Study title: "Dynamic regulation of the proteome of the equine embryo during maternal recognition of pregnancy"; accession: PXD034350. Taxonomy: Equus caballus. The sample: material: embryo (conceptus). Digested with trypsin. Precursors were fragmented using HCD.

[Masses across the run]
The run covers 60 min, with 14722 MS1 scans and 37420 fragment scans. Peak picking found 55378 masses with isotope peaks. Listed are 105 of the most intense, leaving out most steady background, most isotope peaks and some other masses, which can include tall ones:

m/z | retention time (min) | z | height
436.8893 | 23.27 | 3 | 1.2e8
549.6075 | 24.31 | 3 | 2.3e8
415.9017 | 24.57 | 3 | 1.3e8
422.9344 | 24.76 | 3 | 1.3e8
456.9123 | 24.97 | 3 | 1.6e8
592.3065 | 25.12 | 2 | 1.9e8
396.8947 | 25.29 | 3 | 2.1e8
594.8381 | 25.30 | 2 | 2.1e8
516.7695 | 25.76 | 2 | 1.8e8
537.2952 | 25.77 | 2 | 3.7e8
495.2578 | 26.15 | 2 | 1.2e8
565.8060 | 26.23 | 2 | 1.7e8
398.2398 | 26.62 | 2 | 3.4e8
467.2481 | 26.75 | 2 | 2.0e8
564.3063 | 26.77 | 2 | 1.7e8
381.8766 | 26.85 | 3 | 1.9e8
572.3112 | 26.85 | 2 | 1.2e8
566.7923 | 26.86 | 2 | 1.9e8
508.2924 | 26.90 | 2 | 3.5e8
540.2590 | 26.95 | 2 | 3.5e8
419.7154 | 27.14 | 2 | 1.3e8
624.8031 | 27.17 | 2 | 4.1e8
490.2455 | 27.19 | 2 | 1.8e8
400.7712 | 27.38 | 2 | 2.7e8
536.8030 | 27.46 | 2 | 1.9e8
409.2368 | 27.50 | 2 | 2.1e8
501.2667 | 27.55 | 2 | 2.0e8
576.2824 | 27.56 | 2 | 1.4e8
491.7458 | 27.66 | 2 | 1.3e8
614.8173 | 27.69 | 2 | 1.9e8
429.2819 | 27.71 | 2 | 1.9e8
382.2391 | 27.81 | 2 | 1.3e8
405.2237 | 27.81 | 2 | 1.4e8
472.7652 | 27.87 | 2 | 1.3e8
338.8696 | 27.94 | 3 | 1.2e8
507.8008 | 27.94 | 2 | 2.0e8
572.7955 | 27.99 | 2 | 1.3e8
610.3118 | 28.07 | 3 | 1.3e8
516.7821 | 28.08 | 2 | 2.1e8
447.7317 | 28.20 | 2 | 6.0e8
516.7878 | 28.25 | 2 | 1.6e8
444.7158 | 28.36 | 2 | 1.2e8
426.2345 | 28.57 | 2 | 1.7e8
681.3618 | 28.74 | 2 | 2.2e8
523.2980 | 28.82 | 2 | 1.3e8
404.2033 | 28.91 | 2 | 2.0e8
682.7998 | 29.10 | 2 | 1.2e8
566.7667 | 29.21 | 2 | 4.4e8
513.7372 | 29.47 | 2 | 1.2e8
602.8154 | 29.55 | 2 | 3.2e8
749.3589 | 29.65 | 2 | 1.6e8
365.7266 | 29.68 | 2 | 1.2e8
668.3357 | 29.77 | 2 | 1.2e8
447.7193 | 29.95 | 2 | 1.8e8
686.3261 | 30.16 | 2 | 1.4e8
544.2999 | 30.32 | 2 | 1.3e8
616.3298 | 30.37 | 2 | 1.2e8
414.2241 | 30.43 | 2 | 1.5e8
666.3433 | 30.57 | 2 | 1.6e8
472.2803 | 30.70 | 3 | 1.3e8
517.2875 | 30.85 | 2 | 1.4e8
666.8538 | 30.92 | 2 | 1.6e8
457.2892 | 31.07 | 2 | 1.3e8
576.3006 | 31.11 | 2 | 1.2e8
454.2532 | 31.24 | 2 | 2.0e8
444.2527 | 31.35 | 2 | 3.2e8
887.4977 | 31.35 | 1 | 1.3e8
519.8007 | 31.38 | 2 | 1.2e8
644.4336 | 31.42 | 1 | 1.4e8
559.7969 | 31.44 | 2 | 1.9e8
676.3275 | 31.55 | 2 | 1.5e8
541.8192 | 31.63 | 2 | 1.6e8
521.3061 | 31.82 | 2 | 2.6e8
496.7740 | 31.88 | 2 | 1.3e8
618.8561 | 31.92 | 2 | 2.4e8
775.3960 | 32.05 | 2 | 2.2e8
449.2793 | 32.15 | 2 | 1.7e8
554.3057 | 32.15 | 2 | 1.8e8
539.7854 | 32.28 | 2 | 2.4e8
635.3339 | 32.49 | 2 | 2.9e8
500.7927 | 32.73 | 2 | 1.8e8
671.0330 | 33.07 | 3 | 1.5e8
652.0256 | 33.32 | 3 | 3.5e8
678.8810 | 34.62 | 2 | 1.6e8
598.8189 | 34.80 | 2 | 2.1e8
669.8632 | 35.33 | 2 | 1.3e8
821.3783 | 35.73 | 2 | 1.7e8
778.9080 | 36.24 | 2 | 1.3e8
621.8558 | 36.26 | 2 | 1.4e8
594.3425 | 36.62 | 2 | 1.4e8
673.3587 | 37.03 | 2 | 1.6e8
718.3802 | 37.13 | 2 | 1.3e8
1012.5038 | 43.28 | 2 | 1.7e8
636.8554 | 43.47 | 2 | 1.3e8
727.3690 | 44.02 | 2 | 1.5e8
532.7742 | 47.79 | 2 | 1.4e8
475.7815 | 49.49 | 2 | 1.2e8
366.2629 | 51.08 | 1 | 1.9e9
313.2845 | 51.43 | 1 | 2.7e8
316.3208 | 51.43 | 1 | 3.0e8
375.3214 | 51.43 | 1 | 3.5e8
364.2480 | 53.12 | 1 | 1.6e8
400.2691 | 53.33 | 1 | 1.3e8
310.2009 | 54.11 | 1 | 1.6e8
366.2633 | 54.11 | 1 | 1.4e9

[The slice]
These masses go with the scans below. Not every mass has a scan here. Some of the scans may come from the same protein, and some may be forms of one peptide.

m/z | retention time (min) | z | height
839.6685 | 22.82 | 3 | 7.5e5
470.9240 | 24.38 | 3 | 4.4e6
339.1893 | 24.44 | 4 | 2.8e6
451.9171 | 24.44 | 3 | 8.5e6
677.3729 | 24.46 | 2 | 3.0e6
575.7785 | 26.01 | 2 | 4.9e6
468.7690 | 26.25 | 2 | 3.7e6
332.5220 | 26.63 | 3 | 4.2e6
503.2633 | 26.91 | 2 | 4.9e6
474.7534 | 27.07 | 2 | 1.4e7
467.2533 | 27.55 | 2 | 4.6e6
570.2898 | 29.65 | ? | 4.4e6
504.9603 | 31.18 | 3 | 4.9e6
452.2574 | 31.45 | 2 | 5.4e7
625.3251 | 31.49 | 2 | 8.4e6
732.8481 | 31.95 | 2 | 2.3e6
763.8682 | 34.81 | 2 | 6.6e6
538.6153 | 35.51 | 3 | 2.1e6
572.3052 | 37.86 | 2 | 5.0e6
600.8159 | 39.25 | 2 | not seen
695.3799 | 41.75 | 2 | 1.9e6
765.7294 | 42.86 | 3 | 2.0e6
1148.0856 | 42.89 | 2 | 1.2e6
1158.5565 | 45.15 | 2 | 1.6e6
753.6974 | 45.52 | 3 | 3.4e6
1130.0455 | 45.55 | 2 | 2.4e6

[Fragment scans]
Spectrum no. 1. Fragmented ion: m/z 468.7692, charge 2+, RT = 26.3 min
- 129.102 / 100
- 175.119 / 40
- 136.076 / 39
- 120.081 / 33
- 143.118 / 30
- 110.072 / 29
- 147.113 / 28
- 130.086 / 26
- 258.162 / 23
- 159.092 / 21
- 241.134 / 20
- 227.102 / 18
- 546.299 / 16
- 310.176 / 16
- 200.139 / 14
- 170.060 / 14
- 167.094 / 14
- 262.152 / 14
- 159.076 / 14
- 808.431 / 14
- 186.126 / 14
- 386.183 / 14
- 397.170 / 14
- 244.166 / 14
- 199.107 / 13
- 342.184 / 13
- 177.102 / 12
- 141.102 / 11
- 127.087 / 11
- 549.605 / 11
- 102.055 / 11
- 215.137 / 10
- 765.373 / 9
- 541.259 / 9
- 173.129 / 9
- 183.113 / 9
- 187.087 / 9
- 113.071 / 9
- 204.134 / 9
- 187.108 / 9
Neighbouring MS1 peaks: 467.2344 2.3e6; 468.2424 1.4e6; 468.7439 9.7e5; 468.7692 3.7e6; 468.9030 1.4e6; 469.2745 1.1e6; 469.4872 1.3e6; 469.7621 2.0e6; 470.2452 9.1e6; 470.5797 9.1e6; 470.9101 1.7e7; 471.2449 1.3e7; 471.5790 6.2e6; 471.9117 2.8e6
Peak annotations: y1-18 129.102, imm Y 136.076, y1 147.113, y1-17 130.086, imm W 159.092, y2 310.176, y6 808.431
Proposed sequence: KWQAIYK
P(correct): 0.98
Protein: Calpain small subunit 1 (CAPNS1, A0A3Q2KXP3)

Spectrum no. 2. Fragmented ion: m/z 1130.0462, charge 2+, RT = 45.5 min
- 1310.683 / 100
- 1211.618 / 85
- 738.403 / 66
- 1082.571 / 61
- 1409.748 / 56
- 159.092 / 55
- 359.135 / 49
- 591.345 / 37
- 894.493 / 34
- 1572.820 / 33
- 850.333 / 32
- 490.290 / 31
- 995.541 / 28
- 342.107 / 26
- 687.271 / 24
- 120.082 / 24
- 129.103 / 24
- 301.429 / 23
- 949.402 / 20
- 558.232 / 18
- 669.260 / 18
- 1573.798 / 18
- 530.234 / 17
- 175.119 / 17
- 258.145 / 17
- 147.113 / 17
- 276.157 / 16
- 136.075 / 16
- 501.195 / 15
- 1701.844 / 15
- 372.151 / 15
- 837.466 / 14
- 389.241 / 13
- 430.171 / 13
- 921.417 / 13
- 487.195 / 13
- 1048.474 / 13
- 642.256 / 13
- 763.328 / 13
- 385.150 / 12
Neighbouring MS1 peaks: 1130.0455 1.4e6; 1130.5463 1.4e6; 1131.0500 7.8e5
Peak annotations: y12 1310.683, y11 1211.618, y6 738.403, y10 1082.571, y13 1409.748, imm W 159.092, b3 359.135, y5 591.345, y8 894.493, y14 1572.820, b8 850.333, y4 490.290, y9 995.541, b7 687.271, imm F 120.082, y1-18 129.103, b9 949.402, b6 558.232, b7-18 669.260, a6 530.234, y2-18 258.145, y1 147.113, y2 276.157, imm Y 136.075, y15 1701.844, y7 837.466, y3 389.241, b4 430.171, b5 487.195, b10 1048.474
Proposed sequence: WGDAGAEYVVESTGVFTTLEK
P(correct): 0.98
Protein: Glyceraldehyde-3-phosphate dehydrogenase (GAPDH, A0A9L0SCR2)

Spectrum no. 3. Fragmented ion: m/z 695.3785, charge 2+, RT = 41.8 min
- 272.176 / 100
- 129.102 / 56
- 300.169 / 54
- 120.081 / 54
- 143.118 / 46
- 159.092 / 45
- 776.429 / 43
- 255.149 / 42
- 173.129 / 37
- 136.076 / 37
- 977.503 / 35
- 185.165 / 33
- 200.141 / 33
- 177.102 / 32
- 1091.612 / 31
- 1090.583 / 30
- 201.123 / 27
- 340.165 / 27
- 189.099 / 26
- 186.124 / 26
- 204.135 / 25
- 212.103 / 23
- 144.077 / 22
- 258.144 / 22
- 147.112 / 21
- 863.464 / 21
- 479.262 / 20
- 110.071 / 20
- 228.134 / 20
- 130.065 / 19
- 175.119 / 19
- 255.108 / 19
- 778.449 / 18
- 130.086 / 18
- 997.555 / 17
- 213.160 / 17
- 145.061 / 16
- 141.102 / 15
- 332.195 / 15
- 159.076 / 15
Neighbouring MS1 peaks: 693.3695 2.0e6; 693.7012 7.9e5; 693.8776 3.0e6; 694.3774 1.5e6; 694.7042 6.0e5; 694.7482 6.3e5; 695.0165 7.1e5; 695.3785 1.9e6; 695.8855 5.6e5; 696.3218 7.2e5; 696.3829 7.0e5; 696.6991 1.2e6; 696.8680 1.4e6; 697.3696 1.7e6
Peak annotations: a2 272.176, y1-18 129.102, b2 300.169, imm F 120.081, imm W 159.092, y7 776.429, y9 977.503, y10 1090.583, y1 147.112, y8 863.464, y4 479.262, y1-17 130.086, y3 332.195
Proposed sequence: WLINSPSLFANK
P(correct): 0.99
Protein: N-acetyllactosaminide beta-1,6-N-acetylglucosaminyl-transferase (LOC100063291, A0A9L0R1I6)

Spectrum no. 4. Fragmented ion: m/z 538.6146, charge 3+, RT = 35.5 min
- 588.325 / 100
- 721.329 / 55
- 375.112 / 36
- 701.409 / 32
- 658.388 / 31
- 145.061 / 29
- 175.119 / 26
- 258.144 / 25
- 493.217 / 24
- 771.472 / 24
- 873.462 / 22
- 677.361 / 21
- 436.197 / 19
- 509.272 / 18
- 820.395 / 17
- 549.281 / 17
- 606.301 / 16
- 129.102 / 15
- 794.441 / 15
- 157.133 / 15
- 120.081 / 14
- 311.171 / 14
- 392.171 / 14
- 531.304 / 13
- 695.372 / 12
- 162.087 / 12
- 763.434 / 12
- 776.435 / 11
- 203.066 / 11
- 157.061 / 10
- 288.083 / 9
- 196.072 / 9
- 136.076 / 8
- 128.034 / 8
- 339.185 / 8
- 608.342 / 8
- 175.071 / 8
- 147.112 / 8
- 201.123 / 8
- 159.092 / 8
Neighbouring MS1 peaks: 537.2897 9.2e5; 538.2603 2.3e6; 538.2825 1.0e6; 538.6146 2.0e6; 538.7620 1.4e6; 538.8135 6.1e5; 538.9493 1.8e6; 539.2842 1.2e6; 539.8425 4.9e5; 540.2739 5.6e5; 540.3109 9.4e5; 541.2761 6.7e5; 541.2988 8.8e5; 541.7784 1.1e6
Peak annotations: y5 721.329, y1 175.119, b7-18 677.361, y3 436.197, b5 509.272, y6 820.395, y4 549.281, b8 794.441, int(PNV) 311.171, b7 695.372, b8-18 776.435, b6 608.342
Proposed sequence: VPTPNVSVVD(+57.02)LTC(+57.02)R
P(correct): 0.70
Protein: Glyceraldehyde-3-phosphate dehydrogenase (GAPDH, A0A9L0SCR2), if the peptide is right

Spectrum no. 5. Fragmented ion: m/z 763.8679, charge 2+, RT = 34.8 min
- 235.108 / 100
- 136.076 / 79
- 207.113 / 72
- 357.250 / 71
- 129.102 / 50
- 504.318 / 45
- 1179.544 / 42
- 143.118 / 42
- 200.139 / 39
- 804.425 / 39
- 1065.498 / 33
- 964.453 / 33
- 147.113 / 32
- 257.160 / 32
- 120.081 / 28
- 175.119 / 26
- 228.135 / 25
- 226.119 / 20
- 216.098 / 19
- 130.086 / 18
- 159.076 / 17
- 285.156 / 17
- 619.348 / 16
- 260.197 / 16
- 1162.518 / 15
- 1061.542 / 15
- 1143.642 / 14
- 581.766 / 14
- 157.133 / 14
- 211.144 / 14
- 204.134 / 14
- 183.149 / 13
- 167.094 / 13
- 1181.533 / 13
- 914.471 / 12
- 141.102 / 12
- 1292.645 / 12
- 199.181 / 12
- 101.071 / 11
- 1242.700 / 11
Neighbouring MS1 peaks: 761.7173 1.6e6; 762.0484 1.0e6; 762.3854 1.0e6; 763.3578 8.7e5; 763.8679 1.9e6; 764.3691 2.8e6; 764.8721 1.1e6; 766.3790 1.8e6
Peak annotations: b2 235.108, imm Y 136.076, a2 207.113, y3 357.250, y1-18 129.102, y4 504.318, y10 1179.544, int(IN-28) 200.139, y7 804.425, y9 1065.498, y8 964.453, y1 147.113, imm F 120.081, int(IN) 228.135, int(NT) 216.098, y1-17 130.086, y5 619.348, y2 260.197, y10-17 1162.518, y10-17(2+) 581.766, int(PL) 211.144, int(PL-28) 183.149, imm Q 101.071
Proposed sequence: YAINTC(+57.02)GQDFPLK
P(correct): 0.99
Protein: N-acetyllactosaminide beta-1,6-N-acetylglucosaminyl-transferase (LOC100063291, A0A9L0R1I6)

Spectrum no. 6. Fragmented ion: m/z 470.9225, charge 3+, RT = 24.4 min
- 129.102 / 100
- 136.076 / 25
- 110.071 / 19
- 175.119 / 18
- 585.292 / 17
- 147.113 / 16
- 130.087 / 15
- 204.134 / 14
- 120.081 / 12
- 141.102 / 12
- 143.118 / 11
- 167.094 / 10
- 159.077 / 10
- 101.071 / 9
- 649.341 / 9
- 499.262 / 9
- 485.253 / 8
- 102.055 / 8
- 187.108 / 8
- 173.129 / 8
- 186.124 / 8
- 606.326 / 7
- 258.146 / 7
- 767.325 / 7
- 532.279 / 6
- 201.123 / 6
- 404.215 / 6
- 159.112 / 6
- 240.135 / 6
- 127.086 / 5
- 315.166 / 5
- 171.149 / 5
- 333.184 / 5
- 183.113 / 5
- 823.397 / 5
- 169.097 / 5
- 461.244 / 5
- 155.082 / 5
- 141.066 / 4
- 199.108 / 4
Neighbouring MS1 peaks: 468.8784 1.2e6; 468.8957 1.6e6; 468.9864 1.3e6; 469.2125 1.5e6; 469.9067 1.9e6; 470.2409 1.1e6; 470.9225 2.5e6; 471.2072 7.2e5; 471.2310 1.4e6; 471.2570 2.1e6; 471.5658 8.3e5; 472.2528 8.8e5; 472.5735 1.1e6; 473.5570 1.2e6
Peak annotations: y1-18 129.102, imm H 110.071, y10(2+) 585.292, y1 147.113, y1-17 130.087, y2(2+) 167.094, y11(2+) 649.341, y8(2+) 485.253, imm E 102.055, y3 404.215, y2-18 315.166
Proposed sequence: LKAEHDSILAE(+57.02)K
P(correct): 0.70
Protein: threonine--tRNA ligase (TARS1, A0A9L0SZP2), if the peptide is right

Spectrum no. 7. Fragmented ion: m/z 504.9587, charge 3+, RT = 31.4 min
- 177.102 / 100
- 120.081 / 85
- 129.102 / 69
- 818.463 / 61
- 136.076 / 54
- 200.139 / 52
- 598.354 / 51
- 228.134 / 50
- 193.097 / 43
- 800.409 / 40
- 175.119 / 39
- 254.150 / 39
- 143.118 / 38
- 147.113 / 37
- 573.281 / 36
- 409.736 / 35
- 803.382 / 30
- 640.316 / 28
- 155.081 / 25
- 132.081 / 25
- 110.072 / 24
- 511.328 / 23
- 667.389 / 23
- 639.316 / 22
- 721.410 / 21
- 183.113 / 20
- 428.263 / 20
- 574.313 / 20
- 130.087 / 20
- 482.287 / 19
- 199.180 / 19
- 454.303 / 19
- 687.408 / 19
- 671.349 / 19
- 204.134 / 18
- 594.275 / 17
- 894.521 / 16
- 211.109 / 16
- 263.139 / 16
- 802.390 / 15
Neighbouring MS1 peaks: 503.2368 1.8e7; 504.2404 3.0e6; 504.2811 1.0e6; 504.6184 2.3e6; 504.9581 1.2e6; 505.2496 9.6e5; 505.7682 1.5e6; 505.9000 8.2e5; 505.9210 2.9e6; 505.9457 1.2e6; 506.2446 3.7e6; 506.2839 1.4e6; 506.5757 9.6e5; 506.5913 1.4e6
Peak annotations: y8 818.463, a2 200.139, b2 228.134, y1 175.119, int(PGV) 254.150, y8(2+) 409.736, imm H 110.072, y7 721.410, b2-17 211.109
Proposed sequence: NITPGVLPPAHAIGR
P(correct): 0.90
Protein: N-acetyllactosaminide beta-1,6-N-acetylglucosaminyl-transferase (LOC100063291, A0A9L0R1I6)

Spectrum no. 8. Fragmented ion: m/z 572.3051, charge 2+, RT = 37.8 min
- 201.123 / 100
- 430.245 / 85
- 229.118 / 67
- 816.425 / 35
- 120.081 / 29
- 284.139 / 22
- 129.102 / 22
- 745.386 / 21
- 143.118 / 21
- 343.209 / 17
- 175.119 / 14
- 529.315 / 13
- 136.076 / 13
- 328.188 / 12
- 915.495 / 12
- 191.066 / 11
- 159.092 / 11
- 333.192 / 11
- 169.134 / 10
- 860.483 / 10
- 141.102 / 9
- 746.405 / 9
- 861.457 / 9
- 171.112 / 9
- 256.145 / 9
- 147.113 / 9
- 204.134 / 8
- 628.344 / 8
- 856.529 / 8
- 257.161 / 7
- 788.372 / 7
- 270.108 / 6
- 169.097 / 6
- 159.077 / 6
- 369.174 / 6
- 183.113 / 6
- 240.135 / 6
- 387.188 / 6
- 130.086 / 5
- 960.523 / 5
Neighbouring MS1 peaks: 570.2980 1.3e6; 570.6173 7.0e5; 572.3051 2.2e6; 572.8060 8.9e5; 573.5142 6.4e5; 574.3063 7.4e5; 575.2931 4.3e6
Peak annotations: a2 201.123, y3 430.245, b2 229.118, y7 816.425, int(PW) 284.139, y1-18 129.102, y6 745.386, int(VA-28) 143.118, y4 529.315, b3 328.188, y8 915.495, imm W 159.092, y2 333.192, int(VA) 171.112, int(PW-28) 256.145, y1 147.113, int(AS) 159.077, int(VASE) 387.188, y1-17 130.086
Proposed sequence: DLVASEVPWK
P(correct): 0.99
Protein: N-acetyllactosaminide beta-1,6-N-acetylglucosaminyl-transferase (LOC100063291, A0A9L0R1I6)

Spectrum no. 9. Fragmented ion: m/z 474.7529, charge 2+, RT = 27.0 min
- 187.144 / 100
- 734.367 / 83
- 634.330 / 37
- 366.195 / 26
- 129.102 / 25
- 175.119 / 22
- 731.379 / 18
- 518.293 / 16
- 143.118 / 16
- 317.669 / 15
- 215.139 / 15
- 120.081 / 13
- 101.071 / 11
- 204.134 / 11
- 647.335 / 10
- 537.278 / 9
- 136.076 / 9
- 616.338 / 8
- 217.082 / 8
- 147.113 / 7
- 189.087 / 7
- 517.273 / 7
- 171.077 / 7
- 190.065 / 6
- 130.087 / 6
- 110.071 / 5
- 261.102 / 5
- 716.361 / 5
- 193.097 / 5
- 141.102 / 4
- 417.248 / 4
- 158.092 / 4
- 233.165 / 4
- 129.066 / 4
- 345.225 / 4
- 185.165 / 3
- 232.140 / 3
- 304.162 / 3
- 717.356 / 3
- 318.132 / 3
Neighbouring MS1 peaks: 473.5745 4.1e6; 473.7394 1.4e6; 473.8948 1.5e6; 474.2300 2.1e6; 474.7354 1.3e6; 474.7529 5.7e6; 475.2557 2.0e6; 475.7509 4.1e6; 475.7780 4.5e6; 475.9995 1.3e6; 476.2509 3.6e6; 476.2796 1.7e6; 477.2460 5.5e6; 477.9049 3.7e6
Peak annotations: a2 187.144, y6 734.367, y1 175.119, y4 518.293, b2 215.139, y5 647.335, int(SE) 217.082, int(SE-28) 189.087, y6-18 716.361, y3 417.248, y1-17 158.092, y2 304.162, int(SET) 318.132
Proposed sequence: TLSETIER
P(correct): 0.99
Protein: threonine--tRNA ligase (TARS1, A0A9L0SZP2)

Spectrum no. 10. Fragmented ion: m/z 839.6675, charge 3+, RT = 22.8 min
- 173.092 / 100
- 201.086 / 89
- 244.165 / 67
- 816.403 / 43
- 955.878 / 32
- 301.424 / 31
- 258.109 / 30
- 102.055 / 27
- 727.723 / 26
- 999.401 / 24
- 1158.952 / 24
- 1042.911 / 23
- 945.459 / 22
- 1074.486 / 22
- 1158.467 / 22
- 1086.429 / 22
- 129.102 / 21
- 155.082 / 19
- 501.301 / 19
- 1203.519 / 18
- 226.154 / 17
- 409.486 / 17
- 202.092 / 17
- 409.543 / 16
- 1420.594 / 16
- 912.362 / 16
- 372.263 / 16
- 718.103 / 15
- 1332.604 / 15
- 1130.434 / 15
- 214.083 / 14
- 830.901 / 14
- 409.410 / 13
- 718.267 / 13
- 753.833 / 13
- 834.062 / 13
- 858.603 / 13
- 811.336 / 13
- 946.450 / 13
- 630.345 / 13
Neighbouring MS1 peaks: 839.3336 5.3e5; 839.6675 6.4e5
Peak annotations: a2 173.092, b2 201.086, y2 244.165, y7 816.403, y17(2+) 955.878, b3 258.109, imm E 102.055, y18(2+) 999.401, y19(2+) 1042.911, y8 945.459, y9 1074.486, y22(2+) 1158.467, y20(2+) 1086.429, y1-18 129.102, y4 501.301, y10 1203.519, y2-18 226.154, b2 M+1 202.092, y16(2+) 912.362, y3 372.263, y11 1332.604, y13(2+) 753.833, y14(2+) 811.336, y5 630.345
Proposed sequence: AEGSSSSSSDDSSEEEEGEEEKPK as its M+1 isotope
P(correct): 0.99
Protein: Nucleolar and coiled-body phosphoprotein 1 (NOLC1, F6SIH2)

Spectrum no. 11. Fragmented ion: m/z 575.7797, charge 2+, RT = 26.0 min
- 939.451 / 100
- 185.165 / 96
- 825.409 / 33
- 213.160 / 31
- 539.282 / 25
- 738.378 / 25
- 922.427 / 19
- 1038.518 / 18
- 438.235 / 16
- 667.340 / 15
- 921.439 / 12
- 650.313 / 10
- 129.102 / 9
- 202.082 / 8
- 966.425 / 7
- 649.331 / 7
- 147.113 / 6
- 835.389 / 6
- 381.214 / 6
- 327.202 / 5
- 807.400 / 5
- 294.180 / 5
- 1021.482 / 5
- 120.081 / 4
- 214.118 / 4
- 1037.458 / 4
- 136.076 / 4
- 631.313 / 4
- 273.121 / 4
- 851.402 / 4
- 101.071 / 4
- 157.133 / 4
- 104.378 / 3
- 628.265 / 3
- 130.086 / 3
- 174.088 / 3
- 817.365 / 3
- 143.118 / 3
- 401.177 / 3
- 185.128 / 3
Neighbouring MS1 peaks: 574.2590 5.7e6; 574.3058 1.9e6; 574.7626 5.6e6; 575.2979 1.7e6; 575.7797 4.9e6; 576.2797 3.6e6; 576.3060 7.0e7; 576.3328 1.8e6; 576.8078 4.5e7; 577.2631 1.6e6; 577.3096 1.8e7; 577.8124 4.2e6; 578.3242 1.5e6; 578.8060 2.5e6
Peak annotations: y8 966.425, y9 1037.458, imm Y 136.076, y5 631.313, y7 851.402, imm Q 101.071, a2 157.133, b2 185.128
Proposed sequence: IADGYE(+57.02)QAAR
P(correct): 0.35
Protein: T-complex protein 1 subunit epsilon (CCT5, F6UH83), if the peptide is right

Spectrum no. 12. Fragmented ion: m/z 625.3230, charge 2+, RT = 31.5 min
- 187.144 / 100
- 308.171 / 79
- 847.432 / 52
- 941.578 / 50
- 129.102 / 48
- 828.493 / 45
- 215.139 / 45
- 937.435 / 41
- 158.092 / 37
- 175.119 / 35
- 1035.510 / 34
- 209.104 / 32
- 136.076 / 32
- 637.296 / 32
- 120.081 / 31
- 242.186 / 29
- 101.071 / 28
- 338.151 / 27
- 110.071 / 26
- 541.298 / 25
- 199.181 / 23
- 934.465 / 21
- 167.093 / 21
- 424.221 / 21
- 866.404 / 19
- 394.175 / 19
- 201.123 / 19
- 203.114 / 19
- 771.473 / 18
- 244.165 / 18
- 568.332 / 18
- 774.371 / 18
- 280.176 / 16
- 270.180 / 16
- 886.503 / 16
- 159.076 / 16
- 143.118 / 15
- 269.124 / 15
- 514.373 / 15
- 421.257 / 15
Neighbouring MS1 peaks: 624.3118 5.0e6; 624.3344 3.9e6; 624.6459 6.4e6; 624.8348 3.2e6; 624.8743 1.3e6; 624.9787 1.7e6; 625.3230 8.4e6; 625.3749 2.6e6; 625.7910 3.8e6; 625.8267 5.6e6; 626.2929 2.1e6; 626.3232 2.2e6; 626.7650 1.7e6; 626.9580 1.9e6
Peak annotations: a2 187.144, y8 847.432, y1-18 129.102, b2 215.139, y10 1035.510, y6 637.296, int(PLGSVS) 541.298, y9 934.465, y8(2+) 424.221, y3 394.175
Proposed sequence: TLTSPLGSVSC(+57.02)K
P(correct): 0.90
Protein: N-acetyllactosaminide beta-1,6-N-acetylglucosaminyl-transferase (LOC100063291, A0A9L0R1I6)

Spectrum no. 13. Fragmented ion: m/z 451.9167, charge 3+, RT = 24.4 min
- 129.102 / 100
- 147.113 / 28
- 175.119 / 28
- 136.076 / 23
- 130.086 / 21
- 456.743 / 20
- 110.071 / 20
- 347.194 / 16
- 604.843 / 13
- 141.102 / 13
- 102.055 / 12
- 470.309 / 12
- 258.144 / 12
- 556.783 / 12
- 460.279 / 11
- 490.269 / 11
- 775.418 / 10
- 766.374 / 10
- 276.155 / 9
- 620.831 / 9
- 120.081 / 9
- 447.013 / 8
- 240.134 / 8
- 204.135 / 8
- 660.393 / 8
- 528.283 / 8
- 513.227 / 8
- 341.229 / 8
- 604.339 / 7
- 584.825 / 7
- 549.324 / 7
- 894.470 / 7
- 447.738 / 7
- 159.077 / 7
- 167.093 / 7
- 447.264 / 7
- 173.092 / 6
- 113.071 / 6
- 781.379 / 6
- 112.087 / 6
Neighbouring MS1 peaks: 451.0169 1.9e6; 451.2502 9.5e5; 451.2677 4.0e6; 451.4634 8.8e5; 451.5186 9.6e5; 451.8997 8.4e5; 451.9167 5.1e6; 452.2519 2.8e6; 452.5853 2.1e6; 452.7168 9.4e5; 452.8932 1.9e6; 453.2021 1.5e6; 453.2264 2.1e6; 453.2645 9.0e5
Peak annotations: y1-18 129.102, y1 147.113, y1-17 130.086, y8(2+) 456.743, imm H 110.071, y3 347.194, imm E 102.055, y2-18 258.144, y10(2+) 556.783, y4 460.279, y7 775.418, y2 276.155, y11(2+) 620.831, y6 660.393, b8 894.470, b8(2+) 447.738, b7 781.379
Proposed sequence: LKAEHDSILAEK
P(correct): 0.99
Protein: threonine--tRNA ligase (TARS1, A0A9L0SZP2)

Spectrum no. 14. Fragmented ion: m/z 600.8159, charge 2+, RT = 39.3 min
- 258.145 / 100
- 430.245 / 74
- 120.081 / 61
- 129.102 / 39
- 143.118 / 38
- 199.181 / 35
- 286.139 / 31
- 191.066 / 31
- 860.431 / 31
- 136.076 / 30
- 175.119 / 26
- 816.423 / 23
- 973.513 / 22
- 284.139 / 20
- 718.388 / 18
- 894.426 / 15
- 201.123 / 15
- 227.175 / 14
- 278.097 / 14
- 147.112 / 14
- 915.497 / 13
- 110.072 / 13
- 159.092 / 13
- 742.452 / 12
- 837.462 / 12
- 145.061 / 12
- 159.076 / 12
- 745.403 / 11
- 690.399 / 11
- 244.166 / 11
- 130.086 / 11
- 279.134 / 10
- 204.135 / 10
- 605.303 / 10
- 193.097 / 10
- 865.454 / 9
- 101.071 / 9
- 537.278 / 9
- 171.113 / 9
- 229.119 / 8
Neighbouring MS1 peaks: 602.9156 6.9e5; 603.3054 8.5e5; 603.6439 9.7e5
Peak annotations: a2 258.145, y3 430.245, y1-18 129.102, b2 286.139, y7 816.423, y1 147.112, y8 915.497, imm W 159.092, a1 145.061, y1-17 130.086
Proposed sequence: (+57.02)-DLVASEVPWK
P(correct): 0.40
Other possibilities: D(+57.02)LVASEVPWK (0.35)
Too few site-determining ions to place the modification firmly.
Protein: N-acetyllactosaminide beta-1,6-N-acetylglucosaminyl-transferase (LOC100063291, A0A9L0R1I6), if the peptide is right

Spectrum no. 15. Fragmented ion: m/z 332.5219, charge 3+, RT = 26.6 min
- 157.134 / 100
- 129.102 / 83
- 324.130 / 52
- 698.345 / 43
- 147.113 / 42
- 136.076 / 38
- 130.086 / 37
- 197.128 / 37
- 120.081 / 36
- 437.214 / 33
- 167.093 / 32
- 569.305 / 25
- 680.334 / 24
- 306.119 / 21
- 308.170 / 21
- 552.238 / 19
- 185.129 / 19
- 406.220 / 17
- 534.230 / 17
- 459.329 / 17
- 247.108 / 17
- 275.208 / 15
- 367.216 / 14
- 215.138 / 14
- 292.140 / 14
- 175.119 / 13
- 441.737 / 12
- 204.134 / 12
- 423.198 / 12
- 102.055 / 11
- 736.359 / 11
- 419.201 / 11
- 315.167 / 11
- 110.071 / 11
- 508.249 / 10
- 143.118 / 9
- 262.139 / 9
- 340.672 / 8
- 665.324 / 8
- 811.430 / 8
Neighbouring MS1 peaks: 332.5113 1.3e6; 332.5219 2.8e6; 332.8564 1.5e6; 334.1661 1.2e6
Peak annotations: a2 157.134, y1-18 129.102, y5 698.345, y1 147.113, y1-17 130.086, int(IEH(+57.02)) 437.214, y4 569.305, y5-18 680.334, int(EH(+57.02)LD) 552.238, b2 185.129, y6(2+) 406.220, y7(2+) 441.737, int(H(+57.02)LD) 423.198, imm E 102.055, int(IEH(+57.02)-18) 419.201, imm H 110.071, int(AIEH(+57.02)) 508.249, y2 262.139, y5-18(2+) 340.672, y6 811.430
Proposed sequence: IAIEH(+57.02)LDK
P(correct): 0.70
Protein: T-complex protein 1 subunit epsilon (CCT5, F6UH83), if the peptide is right

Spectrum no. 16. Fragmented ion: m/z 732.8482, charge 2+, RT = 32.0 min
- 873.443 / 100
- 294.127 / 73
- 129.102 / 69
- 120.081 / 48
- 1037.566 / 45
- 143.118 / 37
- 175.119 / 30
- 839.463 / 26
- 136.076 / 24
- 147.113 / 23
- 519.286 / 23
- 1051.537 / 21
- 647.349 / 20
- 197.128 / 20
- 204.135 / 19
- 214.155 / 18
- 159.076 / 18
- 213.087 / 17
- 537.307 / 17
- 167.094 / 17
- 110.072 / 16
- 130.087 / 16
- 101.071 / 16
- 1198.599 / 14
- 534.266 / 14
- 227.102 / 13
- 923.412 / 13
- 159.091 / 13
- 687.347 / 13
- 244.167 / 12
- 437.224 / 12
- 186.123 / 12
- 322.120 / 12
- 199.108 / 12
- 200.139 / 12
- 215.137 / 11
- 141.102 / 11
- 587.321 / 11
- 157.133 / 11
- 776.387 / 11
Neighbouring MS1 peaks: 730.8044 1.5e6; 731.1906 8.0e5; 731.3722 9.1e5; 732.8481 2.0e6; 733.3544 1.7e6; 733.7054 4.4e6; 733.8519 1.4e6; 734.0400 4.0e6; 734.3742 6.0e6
Peak annotations: y1-18 129.102, imm F 120.081, y1 147.113, y1-17 130.087, imm Q 101.071
Proposed sequence: (+57.02)-QLENSLNEFGEK
P(correct): 0.15
Other possibilities: ALQRDNWSSSDGK as its M+1 isotope (0.10); QLE(+57.02)NSLNEFGEK (0.10); QLENSLNEFGE(+57.02)K (0.05)
Protein: threonine--tRNA ligase (TARS1, A0A9L0SZP2), if the peptide is right

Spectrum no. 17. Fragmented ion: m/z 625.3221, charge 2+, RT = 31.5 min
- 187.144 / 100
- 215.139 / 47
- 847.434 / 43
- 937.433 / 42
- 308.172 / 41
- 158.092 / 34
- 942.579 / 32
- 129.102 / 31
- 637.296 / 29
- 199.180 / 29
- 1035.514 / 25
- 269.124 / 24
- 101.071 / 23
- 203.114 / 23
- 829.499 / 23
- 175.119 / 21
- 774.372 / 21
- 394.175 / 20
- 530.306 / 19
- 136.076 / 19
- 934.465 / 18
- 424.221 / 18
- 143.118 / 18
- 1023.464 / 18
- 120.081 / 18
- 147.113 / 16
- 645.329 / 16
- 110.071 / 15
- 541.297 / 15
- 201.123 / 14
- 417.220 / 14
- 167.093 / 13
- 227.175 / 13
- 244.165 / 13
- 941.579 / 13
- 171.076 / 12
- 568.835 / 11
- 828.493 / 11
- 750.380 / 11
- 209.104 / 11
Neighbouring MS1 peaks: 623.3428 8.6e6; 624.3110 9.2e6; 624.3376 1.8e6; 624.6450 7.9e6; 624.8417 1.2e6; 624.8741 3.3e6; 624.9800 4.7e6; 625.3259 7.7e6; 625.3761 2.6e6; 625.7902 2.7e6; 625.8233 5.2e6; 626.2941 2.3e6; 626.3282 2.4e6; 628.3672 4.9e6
Same precursor as scan 12 and at about the same time. Shared peaks include that scan's b2, y3, y6, y8, y8(2+), y9 and y10.
Peak annotations: a2 187.144, b2 215.139, y8 847.434, y1-18 129.102, y6 637.296, y10 1035.514, y3 394.175, y9 934.465, y8(2+) 424.221, y1 147.113, int(PLGSVS) 541.297, y7 750.380
Proposed sequence: TLTSPLGSVSC(+57.02)K
P(correct): 0.90
Protein: N-acetyllactosaminide beta-1,6-N-acetylglucosaminyl-transferase (LOC100063291, A0A9L0R1I6)

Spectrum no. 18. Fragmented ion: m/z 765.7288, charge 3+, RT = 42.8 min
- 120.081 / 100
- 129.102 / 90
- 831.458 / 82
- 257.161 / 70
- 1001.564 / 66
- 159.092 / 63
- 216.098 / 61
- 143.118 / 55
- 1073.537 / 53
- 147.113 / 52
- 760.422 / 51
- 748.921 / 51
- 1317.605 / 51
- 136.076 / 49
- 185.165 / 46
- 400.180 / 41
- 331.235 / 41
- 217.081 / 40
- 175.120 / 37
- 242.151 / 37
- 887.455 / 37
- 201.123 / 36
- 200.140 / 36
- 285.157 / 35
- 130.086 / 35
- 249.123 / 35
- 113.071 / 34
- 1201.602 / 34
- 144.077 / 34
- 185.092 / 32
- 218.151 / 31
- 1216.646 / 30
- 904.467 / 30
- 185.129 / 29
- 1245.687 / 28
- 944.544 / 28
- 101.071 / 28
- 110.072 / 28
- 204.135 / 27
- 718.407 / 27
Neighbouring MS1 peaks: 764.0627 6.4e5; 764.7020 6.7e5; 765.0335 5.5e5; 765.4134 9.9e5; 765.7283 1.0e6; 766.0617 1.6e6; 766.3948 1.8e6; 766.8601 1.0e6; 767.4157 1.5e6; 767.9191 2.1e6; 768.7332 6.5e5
Peak annotations: y1-18 129.102, y8 831.458, y10 1001.564, y1 147.113, y7 760.422, imm Y 136.076, y3 331.235, int(GLA) 242.151, y2-17 201.123, y2-18 200.140, y1-17 130.086, b2-18 185.092, y2 218.151, y12 1216.646, y9 944.544, imm Q 101.071
Proposed sequence: TTAYQIAC(+57.02)GISQGLADNTVIAK
P(correct): 0.90
Protein: threonine--tRNA ligase (TARS1, A0A9L0SZP2)

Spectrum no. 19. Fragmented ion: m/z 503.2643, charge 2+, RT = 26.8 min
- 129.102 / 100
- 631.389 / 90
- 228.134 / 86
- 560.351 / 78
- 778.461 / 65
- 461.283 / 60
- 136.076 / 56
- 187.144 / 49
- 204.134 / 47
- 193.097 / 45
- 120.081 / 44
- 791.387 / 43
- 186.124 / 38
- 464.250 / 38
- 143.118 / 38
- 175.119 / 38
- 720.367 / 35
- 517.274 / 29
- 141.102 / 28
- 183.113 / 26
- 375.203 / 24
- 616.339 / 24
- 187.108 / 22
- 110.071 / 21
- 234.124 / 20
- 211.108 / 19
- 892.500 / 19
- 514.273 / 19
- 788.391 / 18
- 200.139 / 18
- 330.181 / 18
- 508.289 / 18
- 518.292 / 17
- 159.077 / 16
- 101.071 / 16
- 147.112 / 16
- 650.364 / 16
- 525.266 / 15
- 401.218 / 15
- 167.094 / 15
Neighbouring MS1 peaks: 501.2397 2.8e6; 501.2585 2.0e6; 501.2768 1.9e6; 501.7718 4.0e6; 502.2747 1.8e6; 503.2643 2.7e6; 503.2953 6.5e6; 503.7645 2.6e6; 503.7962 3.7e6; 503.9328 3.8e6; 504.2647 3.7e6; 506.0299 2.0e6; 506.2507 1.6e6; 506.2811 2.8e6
Peak annotations: a2 187.144, y6 791.387, y1 175.119, y4 518.292
Proposed sequence: TLSE(+57.02)TIER
P(correct): 0.35
Protein: threonine--tRNA ligase (TARS1, A0A9L0SZP2), if the peptide is right

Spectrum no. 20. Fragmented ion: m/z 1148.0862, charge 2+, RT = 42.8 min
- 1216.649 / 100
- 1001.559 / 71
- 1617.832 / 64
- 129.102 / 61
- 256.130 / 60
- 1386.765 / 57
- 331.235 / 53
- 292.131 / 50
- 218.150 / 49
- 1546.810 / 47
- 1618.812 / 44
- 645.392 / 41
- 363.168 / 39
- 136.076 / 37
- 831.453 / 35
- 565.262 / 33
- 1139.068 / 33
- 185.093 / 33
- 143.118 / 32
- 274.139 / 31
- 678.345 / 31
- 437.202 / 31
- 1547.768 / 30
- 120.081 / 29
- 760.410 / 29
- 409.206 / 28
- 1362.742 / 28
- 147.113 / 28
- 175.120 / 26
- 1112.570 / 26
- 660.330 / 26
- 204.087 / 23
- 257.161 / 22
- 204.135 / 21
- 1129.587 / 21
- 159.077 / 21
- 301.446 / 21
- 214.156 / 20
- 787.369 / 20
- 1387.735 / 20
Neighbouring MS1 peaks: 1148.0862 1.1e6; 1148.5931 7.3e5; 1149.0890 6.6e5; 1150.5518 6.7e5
The same neutral mass as scan 18, at another charge and at about the same time. The peaks in common include that scan's y1, y2, y3, y7, y8, y10 and y12.
Peak annotations: y12 1216.649, y10 1001.559, y16 1617.832, y1-18 129.102, b3-18 256.130, y14 1386.765, y3 331.235, int(YQ) 292.131, y2 218.150, y15 1546.810, y6 645.392, int(AYQ) 363.168, imm Y 136.076, y8 831.453, b5 565.262, parent-18(2+) 1139.068, b2-18 185.093, b3 274.139, b6 678.345, b4 437.202, y7 760.410, a4 409.206, y1 147.113, b6-18 660.330
Proposed sequence: TTAYQIAC(+57.02)GISQGLADNTVIAK
P(correct): 0.99
Protein: threonine--tRNA ligase (TARS1, A0A9L0SZP2)

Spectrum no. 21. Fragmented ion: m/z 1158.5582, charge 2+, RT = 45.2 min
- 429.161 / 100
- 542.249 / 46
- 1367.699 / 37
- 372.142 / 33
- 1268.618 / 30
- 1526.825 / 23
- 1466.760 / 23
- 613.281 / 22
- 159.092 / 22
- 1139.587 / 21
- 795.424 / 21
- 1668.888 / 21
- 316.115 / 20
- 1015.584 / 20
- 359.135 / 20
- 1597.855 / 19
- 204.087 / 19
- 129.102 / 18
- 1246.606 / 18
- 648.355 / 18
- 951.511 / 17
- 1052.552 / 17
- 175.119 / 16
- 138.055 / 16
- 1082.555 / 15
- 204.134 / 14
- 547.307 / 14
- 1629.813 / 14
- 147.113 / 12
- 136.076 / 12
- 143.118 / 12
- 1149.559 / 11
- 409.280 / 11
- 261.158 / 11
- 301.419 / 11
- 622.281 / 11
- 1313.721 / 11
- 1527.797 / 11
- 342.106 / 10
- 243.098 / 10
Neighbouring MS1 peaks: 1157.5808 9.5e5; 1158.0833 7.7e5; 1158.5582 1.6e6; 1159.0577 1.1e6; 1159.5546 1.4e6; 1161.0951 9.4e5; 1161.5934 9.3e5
Compared with scan 2, this peptide measures about 57.02 Da heavier. The peaks in common include that scan's b3 and y1. Moved by the same mass: that scan's y4 to 547.307, y5 to 648.355, y6 to 795.424, y8 to 951.511, y9 to 1052.552.
Peak annotations: y12 1367.699, y11 1268.618, y13 1466.760, imm W 159.092, y10 1139.587, y6 795.424, b3 359.135, y1-18 129.102, y5 648.355, y8 951.511, y9 1052.552, y4 547.307, y14 1629.813, y1 147.113, imm Y 136.076, parent-18(2+) 1149.559
Proposed sequence: WGDAGAEYVVESTGVFTTLE(+57.02)K
P(correct): 0.70
Protein: Glyceraldehyde-3-phosphate dehydrogenase (GAPDH, A0A9L0SCR2), if the peptide is right

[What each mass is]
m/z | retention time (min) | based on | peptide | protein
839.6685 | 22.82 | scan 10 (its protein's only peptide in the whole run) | AEGSSSSSSDDSSEEEEGEEEKPK as its M+1 isotope | NOLC1 (rests on one peptide)
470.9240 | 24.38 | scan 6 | LKAEHDSILAE(+57.02)K (uncertain) | TARS1, if the peptide is right
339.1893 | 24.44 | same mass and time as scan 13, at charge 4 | LKAEHDSILAEK | TARS1
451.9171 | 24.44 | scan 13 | LKAEHDSILAEK | TARS1
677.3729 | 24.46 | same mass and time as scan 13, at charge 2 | LKAEHDSILAEK | TARS1
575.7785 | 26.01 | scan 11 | IADGYE(+57.02)QAAR (only a guess) | CCT5, if the peptide is right
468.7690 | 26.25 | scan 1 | KWQAIYK | CAPNS1
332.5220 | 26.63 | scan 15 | IAIEH(+57.02)LDK (uncertain) | CCT5, if the peptide is right
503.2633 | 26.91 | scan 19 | TLSE(+57.02)TIER (only a guess) | TARS1, if the peptide is right
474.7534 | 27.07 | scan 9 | TLSETIER | TARS1
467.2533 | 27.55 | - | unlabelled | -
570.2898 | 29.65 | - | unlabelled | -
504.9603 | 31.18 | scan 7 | NITPGVLPPAHAIGR | N-acetyllactosaminide beta-1,6-N-acetylglucosaminyl-transferase (A0A9L0R1I6)
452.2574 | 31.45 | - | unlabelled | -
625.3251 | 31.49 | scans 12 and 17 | TLTSPLGSVSC(+57.02)K | N-acetyllactosaminide beta-1,6-N-acetylglucosaminyl-transferase (A0A9L0R1I6)
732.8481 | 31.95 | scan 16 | (+57.02)-QLENSLNEFGEK (only a guess) | TARS1, if the peptide is right
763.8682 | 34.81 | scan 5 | YAINTC(+57.02)GQDFPLK | N-acetyllactosaminide beta-1,6-N-acetylglucosaminyl-transferase (A0A9L0R1I6)
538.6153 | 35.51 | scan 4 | VPTPNVSVVD(+57.02)LTC(+57.02)R (uncertain) | GAPDH, if the peptide is right
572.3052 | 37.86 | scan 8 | DLVASEVPWK | N-acetyllactosaminide beta-1,6-N-acetylglucosaminyl-transferase (A0A9L0R1I6)
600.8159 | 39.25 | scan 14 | (+57.02)-DLVASEVPWK (only a guess) | N-acetyllactosaminide beta-1,6-N-acetylglucosaminyl-transferase (A0A9L0R1I6), if the peptide is right
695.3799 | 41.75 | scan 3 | WLINSPSLFANK | N-acetyllactosaminide beta-1,6-N-acetylglucosaminyl-transferase (A0A9L0R1I6)
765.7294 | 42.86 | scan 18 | TTAYQIAC(+57.02)GISQGLADNTVIAK | TARS1
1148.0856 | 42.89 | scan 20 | TTAYQIAC(+57.02)GISQGLADNTVIAK | TARS1
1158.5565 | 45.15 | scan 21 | WGDAGAEYVVESTGVFTTLE(+57.02)K (uncertain) | GAPDH, if the peptide is right
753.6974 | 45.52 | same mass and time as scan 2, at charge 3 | WGDAGAEYVVESTGVFTTLEK | GAPDH
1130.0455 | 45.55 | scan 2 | WGDAGAEYVVESTGVFTTLEK | GAPDH

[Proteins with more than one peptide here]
- Scans 3, 5, 7, 8, 12 and 17: 5 peptides of N-acetyllactosaminide beta-1,6-N-acetylglucosaminyl-transferase (LOC100063291, A0A9L0R1I6). These scans cover residues 175-197, 213-227, 392-403 and 653-664 of its 699 residues. Scan 14 may belong here too.
- Scans 9, 13, 18 and 20: 3 peptides of threonine--tRNA ligase (TARS1, A0A9L0SZP2). These scans cover residues 47-58, 83-104 and 683-690 of its 706 residues. Scans 6, 16 and 19 may belong here too.